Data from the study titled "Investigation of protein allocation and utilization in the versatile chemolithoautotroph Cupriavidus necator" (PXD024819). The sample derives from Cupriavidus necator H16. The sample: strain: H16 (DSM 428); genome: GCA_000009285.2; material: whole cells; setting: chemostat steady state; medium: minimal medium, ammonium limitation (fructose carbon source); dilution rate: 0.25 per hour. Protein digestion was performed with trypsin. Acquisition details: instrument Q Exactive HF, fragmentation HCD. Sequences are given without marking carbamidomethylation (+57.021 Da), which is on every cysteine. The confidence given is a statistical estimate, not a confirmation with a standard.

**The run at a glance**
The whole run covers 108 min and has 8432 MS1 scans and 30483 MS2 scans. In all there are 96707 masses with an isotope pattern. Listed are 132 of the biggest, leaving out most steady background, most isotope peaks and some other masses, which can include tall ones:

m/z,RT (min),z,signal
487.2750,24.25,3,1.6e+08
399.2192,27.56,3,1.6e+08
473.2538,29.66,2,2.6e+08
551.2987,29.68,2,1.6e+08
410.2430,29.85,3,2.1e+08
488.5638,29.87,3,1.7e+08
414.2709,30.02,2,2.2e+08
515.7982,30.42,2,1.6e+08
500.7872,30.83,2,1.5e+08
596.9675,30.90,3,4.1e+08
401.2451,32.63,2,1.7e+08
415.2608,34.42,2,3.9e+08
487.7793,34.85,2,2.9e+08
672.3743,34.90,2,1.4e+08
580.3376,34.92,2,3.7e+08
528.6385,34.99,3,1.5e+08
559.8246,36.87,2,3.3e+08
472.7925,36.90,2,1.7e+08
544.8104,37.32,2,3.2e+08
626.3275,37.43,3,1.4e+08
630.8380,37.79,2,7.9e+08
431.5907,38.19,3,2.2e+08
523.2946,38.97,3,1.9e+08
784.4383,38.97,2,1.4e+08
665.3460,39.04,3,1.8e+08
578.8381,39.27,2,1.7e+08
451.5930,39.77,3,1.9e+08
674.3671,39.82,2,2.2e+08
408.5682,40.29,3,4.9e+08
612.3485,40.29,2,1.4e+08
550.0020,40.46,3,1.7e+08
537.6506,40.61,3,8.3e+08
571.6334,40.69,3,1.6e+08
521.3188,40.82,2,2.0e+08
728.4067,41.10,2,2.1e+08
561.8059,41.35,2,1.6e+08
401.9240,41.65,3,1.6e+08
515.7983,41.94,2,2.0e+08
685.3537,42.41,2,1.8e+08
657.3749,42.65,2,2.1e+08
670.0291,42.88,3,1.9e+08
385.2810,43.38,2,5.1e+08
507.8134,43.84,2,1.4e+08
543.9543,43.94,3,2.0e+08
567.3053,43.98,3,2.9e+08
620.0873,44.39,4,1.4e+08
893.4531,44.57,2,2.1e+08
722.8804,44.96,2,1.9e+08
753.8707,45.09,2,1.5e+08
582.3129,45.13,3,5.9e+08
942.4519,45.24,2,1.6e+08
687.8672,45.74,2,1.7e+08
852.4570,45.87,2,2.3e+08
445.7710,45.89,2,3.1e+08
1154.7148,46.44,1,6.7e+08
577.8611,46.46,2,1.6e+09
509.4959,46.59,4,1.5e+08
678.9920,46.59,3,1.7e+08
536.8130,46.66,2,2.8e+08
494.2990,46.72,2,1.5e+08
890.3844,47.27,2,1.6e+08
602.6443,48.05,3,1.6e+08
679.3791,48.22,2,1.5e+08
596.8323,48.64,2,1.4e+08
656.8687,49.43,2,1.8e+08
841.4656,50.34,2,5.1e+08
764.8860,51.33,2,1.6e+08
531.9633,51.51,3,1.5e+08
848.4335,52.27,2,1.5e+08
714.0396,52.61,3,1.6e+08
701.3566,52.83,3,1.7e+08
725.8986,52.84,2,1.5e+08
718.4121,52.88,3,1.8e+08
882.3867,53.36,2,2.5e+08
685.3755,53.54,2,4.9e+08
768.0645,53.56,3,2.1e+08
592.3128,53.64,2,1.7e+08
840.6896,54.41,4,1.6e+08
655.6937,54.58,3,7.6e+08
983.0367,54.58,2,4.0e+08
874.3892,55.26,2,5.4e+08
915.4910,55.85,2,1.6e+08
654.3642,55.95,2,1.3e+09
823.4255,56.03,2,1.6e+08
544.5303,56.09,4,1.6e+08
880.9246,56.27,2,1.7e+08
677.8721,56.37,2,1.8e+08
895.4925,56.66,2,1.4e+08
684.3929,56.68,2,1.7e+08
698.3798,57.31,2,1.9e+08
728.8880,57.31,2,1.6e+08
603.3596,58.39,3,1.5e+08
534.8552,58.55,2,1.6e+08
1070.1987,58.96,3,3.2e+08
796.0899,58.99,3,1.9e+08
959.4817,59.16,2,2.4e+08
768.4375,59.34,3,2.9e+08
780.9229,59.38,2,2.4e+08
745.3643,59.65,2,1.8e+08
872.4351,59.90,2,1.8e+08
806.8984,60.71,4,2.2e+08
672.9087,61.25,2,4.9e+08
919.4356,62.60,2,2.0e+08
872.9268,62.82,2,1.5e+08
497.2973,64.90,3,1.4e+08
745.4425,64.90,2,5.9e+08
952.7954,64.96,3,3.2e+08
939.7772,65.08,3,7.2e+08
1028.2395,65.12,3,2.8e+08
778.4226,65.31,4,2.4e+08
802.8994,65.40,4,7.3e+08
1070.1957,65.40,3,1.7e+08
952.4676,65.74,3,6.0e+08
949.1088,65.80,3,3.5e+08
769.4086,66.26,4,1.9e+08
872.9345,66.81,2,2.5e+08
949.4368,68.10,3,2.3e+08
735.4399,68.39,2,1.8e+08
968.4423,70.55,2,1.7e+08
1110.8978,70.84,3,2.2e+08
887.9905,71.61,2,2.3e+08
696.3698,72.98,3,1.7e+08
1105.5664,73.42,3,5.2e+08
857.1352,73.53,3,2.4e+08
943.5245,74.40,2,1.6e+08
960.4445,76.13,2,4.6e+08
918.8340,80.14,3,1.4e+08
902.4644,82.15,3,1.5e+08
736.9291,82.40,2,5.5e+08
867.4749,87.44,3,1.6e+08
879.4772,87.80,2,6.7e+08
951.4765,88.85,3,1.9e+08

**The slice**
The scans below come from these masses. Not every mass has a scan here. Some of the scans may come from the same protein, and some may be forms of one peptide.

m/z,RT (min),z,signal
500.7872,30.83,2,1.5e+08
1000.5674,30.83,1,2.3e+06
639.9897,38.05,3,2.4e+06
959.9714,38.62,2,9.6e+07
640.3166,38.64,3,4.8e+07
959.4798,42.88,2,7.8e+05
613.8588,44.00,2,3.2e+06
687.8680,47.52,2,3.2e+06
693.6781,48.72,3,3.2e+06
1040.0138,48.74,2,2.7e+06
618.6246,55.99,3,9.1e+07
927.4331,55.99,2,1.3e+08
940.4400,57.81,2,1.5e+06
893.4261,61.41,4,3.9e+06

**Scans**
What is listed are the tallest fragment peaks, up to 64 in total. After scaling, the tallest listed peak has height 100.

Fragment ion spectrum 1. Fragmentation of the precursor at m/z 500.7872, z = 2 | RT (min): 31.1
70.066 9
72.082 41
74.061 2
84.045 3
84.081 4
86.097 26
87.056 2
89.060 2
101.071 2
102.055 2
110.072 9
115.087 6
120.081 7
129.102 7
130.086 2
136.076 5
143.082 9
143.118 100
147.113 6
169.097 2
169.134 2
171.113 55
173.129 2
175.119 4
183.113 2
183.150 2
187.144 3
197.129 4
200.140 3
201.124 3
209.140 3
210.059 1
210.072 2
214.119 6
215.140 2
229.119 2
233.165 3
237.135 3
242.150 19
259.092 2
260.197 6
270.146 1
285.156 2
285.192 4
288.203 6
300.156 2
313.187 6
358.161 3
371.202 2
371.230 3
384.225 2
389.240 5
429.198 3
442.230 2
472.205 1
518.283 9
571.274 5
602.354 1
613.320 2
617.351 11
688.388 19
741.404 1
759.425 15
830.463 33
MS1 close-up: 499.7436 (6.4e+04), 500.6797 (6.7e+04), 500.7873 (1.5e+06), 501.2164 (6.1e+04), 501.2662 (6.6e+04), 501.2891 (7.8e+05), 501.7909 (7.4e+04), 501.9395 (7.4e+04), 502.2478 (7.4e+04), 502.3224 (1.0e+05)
Top hit: AVAAAVEELK
Conf.: 99%
From: Chaperonin GroEL (groEL, Q0KDR7)
Peak labels:
m/z 72.082: Imm-V
m/z 84.045: Imm-E-H2O
m/z 84.081: Imm-K-NH3
m/z 86.097: Imm-L/I
m/z 102.055: Imm-E
m/z 115.087: int. AA-CO
m/z 129.102: y1-H2O
m/z 130.086: y1-NH3
m/z 143.082: int. AA
m/z 143.118: a2
m/z 147.113: y1
m/z 171.113: b2
m/z 201.124: int. VE-CO
m/z 214.119: int. AAA
m/z 229.119: int. VE
m/z 242.150: b3
m/z 259.092: int. EE
m/z 260.197: y2
m/z 285.192: a4
m/z 300.156: int. AVE
m/z 313.187: b4
m/z 358.161: int. VEE
m/z 371.230: y3-H2O
m/z 384.225: b5
m/z 389.240: y3
m/z 429.198: int. AVEE
m/z 518.283: y4
m/z 617.351: y5
m/z 688.388: y6
m/z 759.425: y7
m/z 830.463: y8

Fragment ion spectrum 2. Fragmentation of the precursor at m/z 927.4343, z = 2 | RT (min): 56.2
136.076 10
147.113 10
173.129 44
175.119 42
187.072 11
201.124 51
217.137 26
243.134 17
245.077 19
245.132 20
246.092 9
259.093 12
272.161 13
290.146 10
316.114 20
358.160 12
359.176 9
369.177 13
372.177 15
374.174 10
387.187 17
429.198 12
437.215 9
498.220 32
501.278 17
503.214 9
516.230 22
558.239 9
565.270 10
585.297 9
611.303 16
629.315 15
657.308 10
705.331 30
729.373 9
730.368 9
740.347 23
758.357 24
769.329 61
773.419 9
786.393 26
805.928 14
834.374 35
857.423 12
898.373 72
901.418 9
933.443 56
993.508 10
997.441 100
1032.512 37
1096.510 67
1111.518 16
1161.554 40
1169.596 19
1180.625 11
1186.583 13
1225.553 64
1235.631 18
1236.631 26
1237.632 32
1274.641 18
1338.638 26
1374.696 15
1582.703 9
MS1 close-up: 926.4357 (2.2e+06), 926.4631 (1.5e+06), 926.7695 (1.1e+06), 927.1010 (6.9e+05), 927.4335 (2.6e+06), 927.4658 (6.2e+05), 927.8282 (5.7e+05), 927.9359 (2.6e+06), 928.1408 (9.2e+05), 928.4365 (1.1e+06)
Top hit: SLADELEVVEGM[Oxidation]QFDR
Conf.: 99%
From: Chaperonin GroEL (groEL, Q0KDR7)
Peak labels:
m/z 173.129: a2
m/z 175.119: y1
m/z 187.072: int. AD
m/z 201.124: b2
m/z 243.134: int. EL
m/z 245.077: int. DE
m/z 272.161: b3
m/z 290.146: y2
m/z 316.114: int. ADE
m/z 358.160: int. DEL
m/z 369.177: b4-H2O
m/z 372.177: int. ELE
m/z 387.187: b4
m/z 429.198: int. LADE
m/z 437.215: y3
m/z 498.220: b5-H2O
m/z 516.230: b5
m/z 565.270: y4
m/z 611.303: b6-H2O
m/z 629.315: b6
m/z 705.331: y6-CH4SO
m/z 740.347: b7-H2O
m/z 758.357: b7
m/z 769.329: y6
m/z 834.374: y7-CH4SO
m/z 857.423: b8
m/z 898.373: y7
m/z 933.443: y8-CH4SO
m/z 997.441: y8
m/z 1032.512: y9-CH4SO
m/z 1096.510: y9
m/z 1161.554: y10-CH4SO
m/z 1225.553: y10
m/z 1274.641: y11-CH4SO
m/z 1338.638: y11
m/z 1582.703: y13
Probable second peptide in the scan: NMITGAAQMDGAILVCSAADGPMPQTR [z=3] - b2 246.092, b3 359.176, y4 501.278, y6 729.373, y7 786.393, y8 901.418

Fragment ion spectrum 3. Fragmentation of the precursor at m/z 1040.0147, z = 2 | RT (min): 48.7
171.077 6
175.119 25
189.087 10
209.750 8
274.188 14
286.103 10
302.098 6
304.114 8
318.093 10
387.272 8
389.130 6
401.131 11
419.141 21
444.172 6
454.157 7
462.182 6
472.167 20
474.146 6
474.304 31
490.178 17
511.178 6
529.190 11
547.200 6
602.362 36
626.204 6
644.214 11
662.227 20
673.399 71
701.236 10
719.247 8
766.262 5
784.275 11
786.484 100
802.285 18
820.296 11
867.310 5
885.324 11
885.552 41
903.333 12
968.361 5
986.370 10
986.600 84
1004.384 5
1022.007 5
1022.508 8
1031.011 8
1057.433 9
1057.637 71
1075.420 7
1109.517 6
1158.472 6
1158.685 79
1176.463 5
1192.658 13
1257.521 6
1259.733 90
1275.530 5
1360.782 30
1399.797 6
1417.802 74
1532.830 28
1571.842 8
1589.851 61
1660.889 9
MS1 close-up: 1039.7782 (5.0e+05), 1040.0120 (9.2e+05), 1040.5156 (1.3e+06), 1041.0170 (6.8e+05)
Top hit: TSDN[Deamidated]AGDGTTTATVLAQSIVR
Conf.: 99%
From: Chaperonin GroEL (groEL, Q0KDR7)
Peak labels:
m/z 171.077: b2-H2O
m/z 175.119: y1
m/z 189.087: b2
m/z 274.188: y2
m/z 286.103: b3-H2O
m/z 302.098: int. DN[Deamidated]A
m/z 304.114: b3
m/z 318.093: int. SDN[Deamidated]
m/z 387.272: y3
m/z 389.130: int. SDN[Deamidated]A
m/z 401.131: b4-H2O
m/z 419.141: b4
m/z 462.182: a5
m/z 472.167: b5-H2O
m/z 474.304: y4
m/z 490.178: b5
m/z 529.190: b6-H2O
m/z 547.200: b6
m/z 602.362: y5
m/z 644.214: b7-H2O
m/z 662.227: b7
m/z 673.399: y6
m/z 701.236: b8-H2O
m/z 719.247: b8
m/z 786.484: y7
m/z 802.285: b9-H2O
m/z 820.296: b9
m/z 885.552: y8
m/z 903.333: b10-H2O
m/z 986.600: y9
m/z 1004.384: b11-H2O
m/z 1031.011: precursor-H2O^2
m/z 1057.637: y10
m/z 1075.420: b12-H2O
m/z 1158.685: y11
m/z 1176.463: b13-H2O
m/z 1259.733: y12
m/z 1275.530: b14-H2O
m/z 1360.782: y13
m/z 1399.797: y14-H2O
m/z 1417.802: y14
m/z 1532.830: y15
m/z 1571.842: y16-H2O
m/z 1589.851: y16
m/z 1660.889: y17

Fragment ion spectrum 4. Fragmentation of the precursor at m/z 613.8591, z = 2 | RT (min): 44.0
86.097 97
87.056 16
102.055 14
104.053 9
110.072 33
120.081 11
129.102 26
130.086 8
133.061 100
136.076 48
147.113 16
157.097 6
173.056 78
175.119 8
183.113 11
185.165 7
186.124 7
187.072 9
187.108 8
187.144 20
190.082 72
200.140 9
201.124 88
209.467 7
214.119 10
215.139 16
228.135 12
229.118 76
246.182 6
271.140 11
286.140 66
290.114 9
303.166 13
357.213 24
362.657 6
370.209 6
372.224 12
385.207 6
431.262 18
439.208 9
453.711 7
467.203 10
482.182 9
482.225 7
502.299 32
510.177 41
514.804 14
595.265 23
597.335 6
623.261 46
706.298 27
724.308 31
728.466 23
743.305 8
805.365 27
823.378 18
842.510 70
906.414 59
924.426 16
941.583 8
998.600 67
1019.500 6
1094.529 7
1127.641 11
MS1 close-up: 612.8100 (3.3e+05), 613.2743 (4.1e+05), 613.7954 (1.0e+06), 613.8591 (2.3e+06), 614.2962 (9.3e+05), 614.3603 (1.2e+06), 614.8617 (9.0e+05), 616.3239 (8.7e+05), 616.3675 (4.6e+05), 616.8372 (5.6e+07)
Top hit: VEGVNILANAVK
Conf.: 99%
From: Chaperonin GroEL (groEL, Q0KDR7)
Peak labels:
m/z 86.097: Imm-L/I
m/z 87.056: Imm-N
m/z 102.055: Imm-E
m/z 129.102: y1-H2O
m/z 130.086: y1-NH3
m/z 147.113: y1
m/z 201.124: a2
m/z 229.118: b2
m/z 246.182: y2
m/z 271.140: int. GVN
m/z 286.140: b3
m/z 357.213: a4
m/z 370.209: int. LANA
m/z 385.207: b4
m/z 431.262: y4
m/z 482.225: b5-NH3
m/z 502.299: y5
m/z 728.466: y7
m/z 842.510: y8
m/z 941.583: y9
m/z 998.600: y10
m/z 1127.641: y11

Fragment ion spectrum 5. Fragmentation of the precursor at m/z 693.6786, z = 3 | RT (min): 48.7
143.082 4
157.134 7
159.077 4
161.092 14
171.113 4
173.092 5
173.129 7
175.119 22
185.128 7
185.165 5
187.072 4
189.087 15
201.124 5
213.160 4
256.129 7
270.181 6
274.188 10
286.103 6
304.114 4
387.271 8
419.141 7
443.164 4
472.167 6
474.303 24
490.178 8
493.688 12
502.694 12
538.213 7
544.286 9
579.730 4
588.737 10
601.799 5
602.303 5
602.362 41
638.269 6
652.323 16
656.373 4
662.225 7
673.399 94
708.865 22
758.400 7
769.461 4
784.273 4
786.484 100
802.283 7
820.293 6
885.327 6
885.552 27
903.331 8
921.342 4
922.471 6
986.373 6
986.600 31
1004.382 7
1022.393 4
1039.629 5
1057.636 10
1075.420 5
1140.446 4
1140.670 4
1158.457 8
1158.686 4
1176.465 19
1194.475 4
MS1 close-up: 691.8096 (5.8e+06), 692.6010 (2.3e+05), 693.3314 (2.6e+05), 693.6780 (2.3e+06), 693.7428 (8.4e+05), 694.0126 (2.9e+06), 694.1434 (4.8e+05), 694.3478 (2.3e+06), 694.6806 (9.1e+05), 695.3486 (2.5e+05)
Same neutral mass as scan 3, at another charge and at about the same time. The peaks in common include that scan's y4, y5, y6, y7, y8, y9, y10 and y11.
Top hit: TSDN[Deamidated]AGDGTTTATVLAQSIVR
Conf.: 99%
From: Chaperonin GroEL (groEL, Q0KDR7)
Peak labels:
m/z 157.134: int. LA-CO
m/z 159.077: int. GT
m/z 161.092: a2
m/z 173.092: int. TA
m/z 173.129: int. TV-CO
m/z 175.119: y1
m/z 185.128: int. LA
m/z 185.165: int. VL-CO
m/z 187.072: int. N[Deamidated]A
m/z 189.087: b2
m/z 201.124: int. TV
m/z 213.160: int. VL
m/z 274.188: y2
m/z 286.103: b3-H2O
m/z 304.114: b3
m/z 387.271: y3
m/z 419.141: b4
m/z 472.167: b5-H2O
m/z 474.303: y4
m/z 490.178: b5
m/z 602.362: y5
m/z 656.373: y6-NH3
m/z 662.225: b7
m/z 673.399: y6
m/z 758.400: y15-NH3^2
m/z 769.461: y7-NH3
m/z 786.484: y7
m/z 802.283: b9-H2O
m/z 820.293: b9
m/z 885.552: y8
m/z 903.331: b10-H2O
m/z 921.342: b10
m/z 986.600: y9
m/z 1004.382: b11-H2O
m/z 1022.393: b11
m/z 1039.629: y10-H2O
m/z 1057.636: y10
m/z 1075.420: b12-H2O
m/z 1140.670: y11-H2O
m/z 1158.686: y11
m/z 1176.465: b13-H2O
m/z 1194.475: b13

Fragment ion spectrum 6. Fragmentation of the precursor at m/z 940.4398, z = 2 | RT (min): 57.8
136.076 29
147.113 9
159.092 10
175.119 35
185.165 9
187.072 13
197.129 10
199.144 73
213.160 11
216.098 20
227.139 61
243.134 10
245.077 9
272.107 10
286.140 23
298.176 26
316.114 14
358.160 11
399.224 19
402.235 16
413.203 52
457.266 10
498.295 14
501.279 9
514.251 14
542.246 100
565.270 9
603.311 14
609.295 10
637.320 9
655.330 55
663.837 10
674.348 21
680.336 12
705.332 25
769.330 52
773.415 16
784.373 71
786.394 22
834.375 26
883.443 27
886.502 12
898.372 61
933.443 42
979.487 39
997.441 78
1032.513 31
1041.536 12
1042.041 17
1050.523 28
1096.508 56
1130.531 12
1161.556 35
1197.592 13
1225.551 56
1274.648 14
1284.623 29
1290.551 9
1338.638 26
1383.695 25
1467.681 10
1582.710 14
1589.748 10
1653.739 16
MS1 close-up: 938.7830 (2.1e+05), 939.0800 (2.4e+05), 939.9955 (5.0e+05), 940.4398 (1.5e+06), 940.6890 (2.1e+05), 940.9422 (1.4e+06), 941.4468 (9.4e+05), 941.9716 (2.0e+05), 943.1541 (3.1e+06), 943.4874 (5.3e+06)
Relative to scan 2, this peptide measures about 26.01 Da heavier. Shared peaks include scan 2's y4, y6, y7, y8, y9, y10, y11 and y13. Moved by the same mass: scan 2's b2 to 227.139, b3 to 298.176, b4 to 413.203, b5 to 542.246, b6 to 655.330.
Top hit: [Delta:H(2)C(2)]-SLADELEVVEGM[Oxidation]QFDR
Conf.: 85%
From: Chaperonin GroEL (groEL, Q0KDR7)
Peak labels:
m/z 175.119: y1
m/z 187.072: int. AD
m/z 199.144: a2
m/z 227.139: b2
m/z 243.134: int. EL
m/z 245.077: int. DE
m/z 286.140: int. VEG
m/z 298.176: b3
m/z 316.114: int. ADE
m/z 358.160: int. DEL
m/z 413.203: b4
m/z 514.251: a5
m/z 542.246: b5
m/z 565.270: y4
m/z 637.320: b6-H2O
m/z 655.330: b6
m/z 705.332: y6-CH4SO
m/z 769.330: y6
m/z 784.373: b7
m/z 834.375: y7-CH4SO
m/z 883.443: b8
m/z 898.372: y7
m/z 933.443: y8-CH4SO
m/z 997.441: y8
m/z 1032.513: y9-CH4SO
m/z 1096.508: y9
m/z 1161.556: y10-CH4SO
m/z 1225.551: y10
m/z 1338.638: y11
m/z 1467.681: y12
m/z 1582.710: y13
m/z 1589.748: y14-CH4SO
m/z 1653.739: y14

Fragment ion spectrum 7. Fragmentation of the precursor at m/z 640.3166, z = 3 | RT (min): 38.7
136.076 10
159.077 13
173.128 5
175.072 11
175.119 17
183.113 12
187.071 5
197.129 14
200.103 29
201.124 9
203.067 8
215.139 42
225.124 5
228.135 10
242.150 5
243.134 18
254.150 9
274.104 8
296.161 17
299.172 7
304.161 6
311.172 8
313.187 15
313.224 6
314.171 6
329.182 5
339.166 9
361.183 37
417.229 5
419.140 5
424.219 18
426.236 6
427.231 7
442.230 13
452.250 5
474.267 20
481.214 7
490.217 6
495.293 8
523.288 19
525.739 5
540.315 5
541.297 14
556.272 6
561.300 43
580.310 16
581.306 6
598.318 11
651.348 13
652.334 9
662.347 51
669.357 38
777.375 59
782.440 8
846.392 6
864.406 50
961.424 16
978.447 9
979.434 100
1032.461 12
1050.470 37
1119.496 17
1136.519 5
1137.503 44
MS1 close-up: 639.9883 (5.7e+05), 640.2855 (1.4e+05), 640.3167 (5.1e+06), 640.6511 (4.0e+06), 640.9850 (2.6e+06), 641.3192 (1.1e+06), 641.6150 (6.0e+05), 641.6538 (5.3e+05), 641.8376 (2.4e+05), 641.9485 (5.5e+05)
Top hit: EIAQVGAISAN[Deamidated]SDTSIGER
Conf.: 99%
From: Chaperonin GroEL (groEL, Q0KDR7)
Peak labels:
m/z 159.077: int. SA
m/z 173.128: int. IS-CO
m/z 175.072: int. N[Deamidated]S-CO
m/z 175.119: y1
m/z 183.113: int. IS-H2O
m/z 187.071: int. AN[Deamidated]
m/z 200.103: int. AQ
m/z 201.124: int. IS
m/z 203.067: int. N[Deamidated]S
m/z 215.139: a2
m/z 225.124: b2-H2O
m/z 228.135: int. QV
m/z 242.150: int. GAI
m/z 243.134: b2
m/z 274.104: int. SAN[Deamidated]
m/z 296.161: b3-H2O
m/z 299.172: int. AQV
m/z 304.161: y2
m/z 313.187: int. IAQ
m/z 314.171: b3
m/z 329.182: int. GAIS
m/z 361.183: y3
m/z 419.140: int. N[Deamidated]SDT
m/z 424.219: b4-H2O
m/z 442.230: b4
m/z 474.267: y4
m/z 481.214: y9-H2O^2
m/z 490.217: y9^2
m/z 523.288: b5-H2O
m/z 525.739: y10^2
m/z 541.297: b5
m/z 561.300: y5
m/z 580.310: b6-H2O
m/z 598.318: b6
m/z 651.348: b7-H2O
m/z 652.334: b7-NH3
m/z 662.347: y6
m/z 669.357: b7
m/z 777.375: y7
m/z 782.440: b8
m/z 846.392: y8-H2O
m/z 864.406: y8
m/z 961.424: y9-H2O
m/z 979.434: y9
m/z 1032.461: y10-H2O
m/z 1050.470: y10
m/z 1119.496: y11-H2O
m/z 1137.503: y11

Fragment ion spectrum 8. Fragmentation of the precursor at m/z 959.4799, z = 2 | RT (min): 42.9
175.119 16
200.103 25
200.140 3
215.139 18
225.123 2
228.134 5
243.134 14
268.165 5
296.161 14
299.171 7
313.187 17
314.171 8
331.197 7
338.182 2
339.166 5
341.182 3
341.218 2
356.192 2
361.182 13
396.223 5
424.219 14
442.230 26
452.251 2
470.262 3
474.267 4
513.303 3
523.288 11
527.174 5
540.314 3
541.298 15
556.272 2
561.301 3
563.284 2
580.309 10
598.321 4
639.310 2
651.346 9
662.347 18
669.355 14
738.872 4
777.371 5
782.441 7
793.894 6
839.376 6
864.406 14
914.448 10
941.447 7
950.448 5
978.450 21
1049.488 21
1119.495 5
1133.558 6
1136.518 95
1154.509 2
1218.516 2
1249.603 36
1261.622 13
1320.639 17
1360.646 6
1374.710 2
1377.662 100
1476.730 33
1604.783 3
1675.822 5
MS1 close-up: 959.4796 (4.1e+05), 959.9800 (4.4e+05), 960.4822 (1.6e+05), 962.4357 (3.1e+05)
Against scan 7, this peptide measures about 0.98 Da lighter. The peaks in common include scan 7's b8, y1, y3, y4, y5, y6, y7 and y8. Shifted by that mass: that scan's y9 to 978.450, y10 to 1049.488, y11 to 1136.518.
Top hit: EIAQVGAISANSDTSIGER
Conf.: 99%
From: Chaperonin GroEL (groEL, Q0KDR7)
Peak labels:
m/z 175.119: y1
m/z 200.103: int. AQ
m/z 200.140: int. QV-CO
m/z 215.139: a2
m/z 225.123: b2-H2O
m/z 228.134: int. QV
m/z 243.134: b2
m/z 296.161: b3-H2O
m/z 299.171: int. AQV
m/z 313.187: int. IAQ
m/z 314.171: b3
m/z 341.218: int. VGAI
m/z 356.192: int. AQVG
m/z 361.182: y3
m/z 424.219: b4-H2O
m/z 442.230: b4
m/z 474.267: y4
m/z 513.303: a5
m/z 523.288: b5-H2O
m/z 541.298: b5
m/z 561.301: y5
m/z 580.309: b6-H2O
m/z 598.321: b6
m/z 651.346: b7-H2O
m/z 662.347: y6
m/z 669.355: b7
m/z 738.872: y15^2
m/z 777.371: y7
m/z 782.441: b8
m/z 793.894: y16-H2O^2
m/z 864.406: y8
m/z 978.450: y9
m/z 1049.488: y10
m/z 1119.495: y11-NH3
m/z 1136.518: y11
m/z 1249.603: y12
m/z 1320.639: y13
m/z 1360.646: y14-NH3
m/z 1377.662: y14
m/z 1476.730: y15
m/z 1604.783: y16
m/z 1675.822: y17

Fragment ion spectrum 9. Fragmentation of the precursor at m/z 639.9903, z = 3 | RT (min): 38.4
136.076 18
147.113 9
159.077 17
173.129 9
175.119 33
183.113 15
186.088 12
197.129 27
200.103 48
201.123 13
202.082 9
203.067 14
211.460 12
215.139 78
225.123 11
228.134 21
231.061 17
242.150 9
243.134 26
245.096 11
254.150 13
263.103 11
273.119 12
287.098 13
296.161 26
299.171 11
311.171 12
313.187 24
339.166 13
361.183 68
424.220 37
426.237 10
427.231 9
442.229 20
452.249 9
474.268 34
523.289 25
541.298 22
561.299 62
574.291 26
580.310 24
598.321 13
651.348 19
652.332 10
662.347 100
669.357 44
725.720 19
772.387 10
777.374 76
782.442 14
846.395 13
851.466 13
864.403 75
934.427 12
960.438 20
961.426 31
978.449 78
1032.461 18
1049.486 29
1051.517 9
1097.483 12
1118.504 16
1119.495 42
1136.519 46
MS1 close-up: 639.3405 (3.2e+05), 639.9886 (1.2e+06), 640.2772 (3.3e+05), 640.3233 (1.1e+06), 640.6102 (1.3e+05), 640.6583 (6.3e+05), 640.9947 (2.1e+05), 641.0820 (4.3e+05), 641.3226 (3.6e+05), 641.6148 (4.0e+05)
The same neutral mass as scan 8, in a different charge state, but 5 min earlier. Recurring here: scan 8's y4, y5, y6, y7, y8, y9, y10 and y11.
Top hit: EIAQVGAISANSDTSIGER
Conf.: 99%
From: Chaperonin GroEL (groEL, Q0KDR7)
Peak labels:
m/z 159.077: int. SA
m/z 173.129: int. IS-CO
m/z 175.119: y1
m/z 183.113: int. IS-H2O
m/z 186.088: int. AN
m/z 200.103: int. AQ
m/z 201.123: int. IS
m/z 202.082: int. NS
m/z 203.067: int. SD
m/z 215.139: a2
m/z 225.123: b2-H2O
m/z 228.134: int. QV
m/z 242.150: int. GAI
m/z 243.134: b2
m/z 273.119: int. SAN
m/z 296.161: b3-H2O
m/z 299.171: int. AQV
m/z 313.187: int. IAQ
m/z 361.183: y3
m/z 424.220: b4-H2O
m/z 442.229: b4
m/z 474.268: y4
m/z 523.289: b5-H2O
m/z 541.298: b5
m/z 561.299: y5
m/z 580.310: b6-H2O
m/z 598.321: b6
m/z 651.348: b7-H2O
m/z 652.332: b7-NH3
m/z 662.347: y6
m/z 669.357: b7
m/z 777.374: y7
m/z 782.442: b8
m/z 846.395: y8-H2O
m/z 851.466: b9-H2O
m/z 864.403: y8
m/z 960.438: y9-H2O
m/z 961.426: y9-NH3
m/z 978.449: y9
m/z 1032.461: y10-NH3
m/z 1049.486: y10
m/z 1118.504: y11-H2O
m/z 1119.495: y11-NH3
m/z 1136.519: y11

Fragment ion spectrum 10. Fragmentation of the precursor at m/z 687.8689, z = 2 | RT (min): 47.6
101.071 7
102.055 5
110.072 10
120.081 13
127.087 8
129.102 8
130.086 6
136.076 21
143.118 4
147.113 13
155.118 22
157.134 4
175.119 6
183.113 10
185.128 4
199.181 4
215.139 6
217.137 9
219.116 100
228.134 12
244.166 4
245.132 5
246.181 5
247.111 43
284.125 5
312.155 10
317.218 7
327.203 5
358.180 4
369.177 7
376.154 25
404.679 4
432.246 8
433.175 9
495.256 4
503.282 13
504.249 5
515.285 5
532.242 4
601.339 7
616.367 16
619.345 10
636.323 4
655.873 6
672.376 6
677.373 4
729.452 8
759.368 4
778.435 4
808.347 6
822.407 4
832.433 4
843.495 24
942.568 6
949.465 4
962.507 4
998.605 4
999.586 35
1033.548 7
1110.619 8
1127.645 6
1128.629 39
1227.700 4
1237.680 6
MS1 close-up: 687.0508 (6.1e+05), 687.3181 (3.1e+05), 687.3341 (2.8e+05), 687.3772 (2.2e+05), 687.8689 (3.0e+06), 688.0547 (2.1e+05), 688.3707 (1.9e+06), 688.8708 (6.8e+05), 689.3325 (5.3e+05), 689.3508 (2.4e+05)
Top hit: M[Oxidation]VEGVNILAN[Deamidated]AVK
Conf.: 99%
From: Chaperonin GroEL (groEL, Q0KDR7)
Peak labels:
m/z 102.055: Imm-E
m/z 129.102: y1-H2O
m/z 130.086: y1-NH3
m/z 147.113: y1
m/z 157.134: int. LA-CO
m/z 183.113: b2-CH4SO
m/z 185.128: int. LA
m/z 219.116: a2
m/z 228.134: int. NI
m/z 246.181: y2
m/z 247.111: b2
m/z 312.155: b3-CH4SO
m/z 317.218: y3
m/z 327.203: int. VNI
m/z 369.177: b4-CH4SO
m/z 376.154: b3
m/z 432.246: y4
m/z 433.175: b4
m/z 503.282: y5
m/z 504.249: a5
m/z 532.242: b5
m/z 616.367: y6
m/z 655.873: precursor-CH4SO^2
m/z 729.452: y7
m/z 759.368: b7
m/z 843.495: y8
m/z 942.568: y9
m/z 999.586: y10
m/z 1110.619: y11-H2O
m/z 1128.629: y11
m/z 1227.700: y12

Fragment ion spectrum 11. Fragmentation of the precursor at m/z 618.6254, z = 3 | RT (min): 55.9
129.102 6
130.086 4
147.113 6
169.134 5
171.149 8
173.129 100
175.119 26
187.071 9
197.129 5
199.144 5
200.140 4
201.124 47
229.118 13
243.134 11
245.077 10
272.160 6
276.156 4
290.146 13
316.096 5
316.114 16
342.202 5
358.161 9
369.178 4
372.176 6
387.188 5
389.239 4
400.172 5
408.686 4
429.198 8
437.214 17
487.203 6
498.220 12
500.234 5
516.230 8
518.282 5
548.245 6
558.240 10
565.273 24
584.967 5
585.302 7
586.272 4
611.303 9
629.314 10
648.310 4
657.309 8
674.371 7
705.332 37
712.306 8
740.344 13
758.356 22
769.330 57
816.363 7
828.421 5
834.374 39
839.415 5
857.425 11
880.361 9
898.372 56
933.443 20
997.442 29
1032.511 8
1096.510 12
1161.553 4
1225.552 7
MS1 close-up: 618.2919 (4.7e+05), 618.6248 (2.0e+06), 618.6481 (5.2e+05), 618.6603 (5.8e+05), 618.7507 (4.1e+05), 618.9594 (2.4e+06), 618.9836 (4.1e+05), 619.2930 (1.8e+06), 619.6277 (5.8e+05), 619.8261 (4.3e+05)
Same neutral mass as scan 2, in a different charge state and at about the same time. The peaks in common include scan 2's y2, y3, y4, y6, y7, y8, y9 and y10.
Top hit: SLADELEVVEGM[Oxidation]QFDR
Conf.: 80%
Not ruled out: SLEGELEVVEGM[Oxidation]QFDR (prob. 15%)
From: Chaperonin GroEL (groEL, Q0KDR7), if the peptide is right
Peak labels (first sequence):
m/z 171.149: int. VV-CO
m/z 173.129: a2
m/z 175.119: y1
m/z 187.071: int. AD
m/z 199.144: int. VV
m/z 201.124: b2
m/z 229.118: int. EV
m/z 243.134: int. EL
m/z 245.077: int. DE
m/z 272.160: b3
m/z 290.146: y2
m/z 316.114: int. ADE
m/z 342.202: int. LEV
m/z 358.161: int. DEL
m/z 369.178: b4-H2O
m/z 372.176: int. ELE
m/z 387.188: b4
m/z 429.198: int. LADE
m/z 437.214: y3
m/z 487.203: int. DELE
m/z 498.220: b5-H2O
m/z 516.230: b5
m/z 548.245: y4-NH3
m/z 565.273: y4
m/z 611.303: b6-H2O
m/z 629.314: b6
m/z 648.310: y5-CH4SO
m/z 705.332: y6-CH4SO
m/z 712.306: y5
m/z 740.344: b7-H2O
m/z 758.356: b7
m/z 769.330: y6
m/z 834.374: y7-CH4SO
m/z 839.415: b8-H2O
m/z 857.425: b8
m/z 880.361: y7-H2O
m/z 898.372: y7
m/z 933.443: y8-CH4SO
m/z 997.442: y8
m/z 1032.511: y9-CH4SO
m/z 1096.510: y9
m/z 1161.553: y10-CH4SO
m/z 1225.552: y10

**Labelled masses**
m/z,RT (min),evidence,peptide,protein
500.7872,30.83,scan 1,AVAAAVEELK,groEL
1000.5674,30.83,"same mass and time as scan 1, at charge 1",AVAAAVEELK,groEL
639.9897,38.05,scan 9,EIAQVGAISANSDTSIGER,groEL
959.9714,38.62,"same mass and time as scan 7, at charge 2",EIAQVGAISAN[Deamidated]SDTSIGER,groEL
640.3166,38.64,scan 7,EIAQVGAISAN[Deamidated]SDTSIGER,groEL
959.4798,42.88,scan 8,EIAQVGAISANSDTSIGER,groEL
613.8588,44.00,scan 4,VEGVNILANAVK,groEL
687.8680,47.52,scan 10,M[Oxidation]VEGVNILAN[Deamidated]AVK,groEL
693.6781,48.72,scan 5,TSDN[Deamidated]AGDGTTTATVLAQSIVR,groEL
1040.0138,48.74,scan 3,TSDN[Deamidated]AGDGTTTATVLAQSIVR,groEL
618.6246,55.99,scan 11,SLADELEVVEGM[Oxidation]QFDR (uncertain),"groEL, if the peptide is right"
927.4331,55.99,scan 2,SLADELEVVEGM[Oxidation]QFDR,groEL
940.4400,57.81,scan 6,[Delta:H(2)C(2)]-SLADELEVVEGM[Oxidation]QFDR,groEL
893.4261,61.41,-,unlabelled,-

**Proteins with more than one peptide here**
- Scans 1, 2, 3, 4, 5, 6, 7, 8, 9 and 10: 6 peptides of Chaperonin GroEL (groEL, Q0KDR7). These scans cover residues 16-28, 81-101, 123-132, 143-161 and 182-197 of its 547 residues. Scan 11 may belong here too.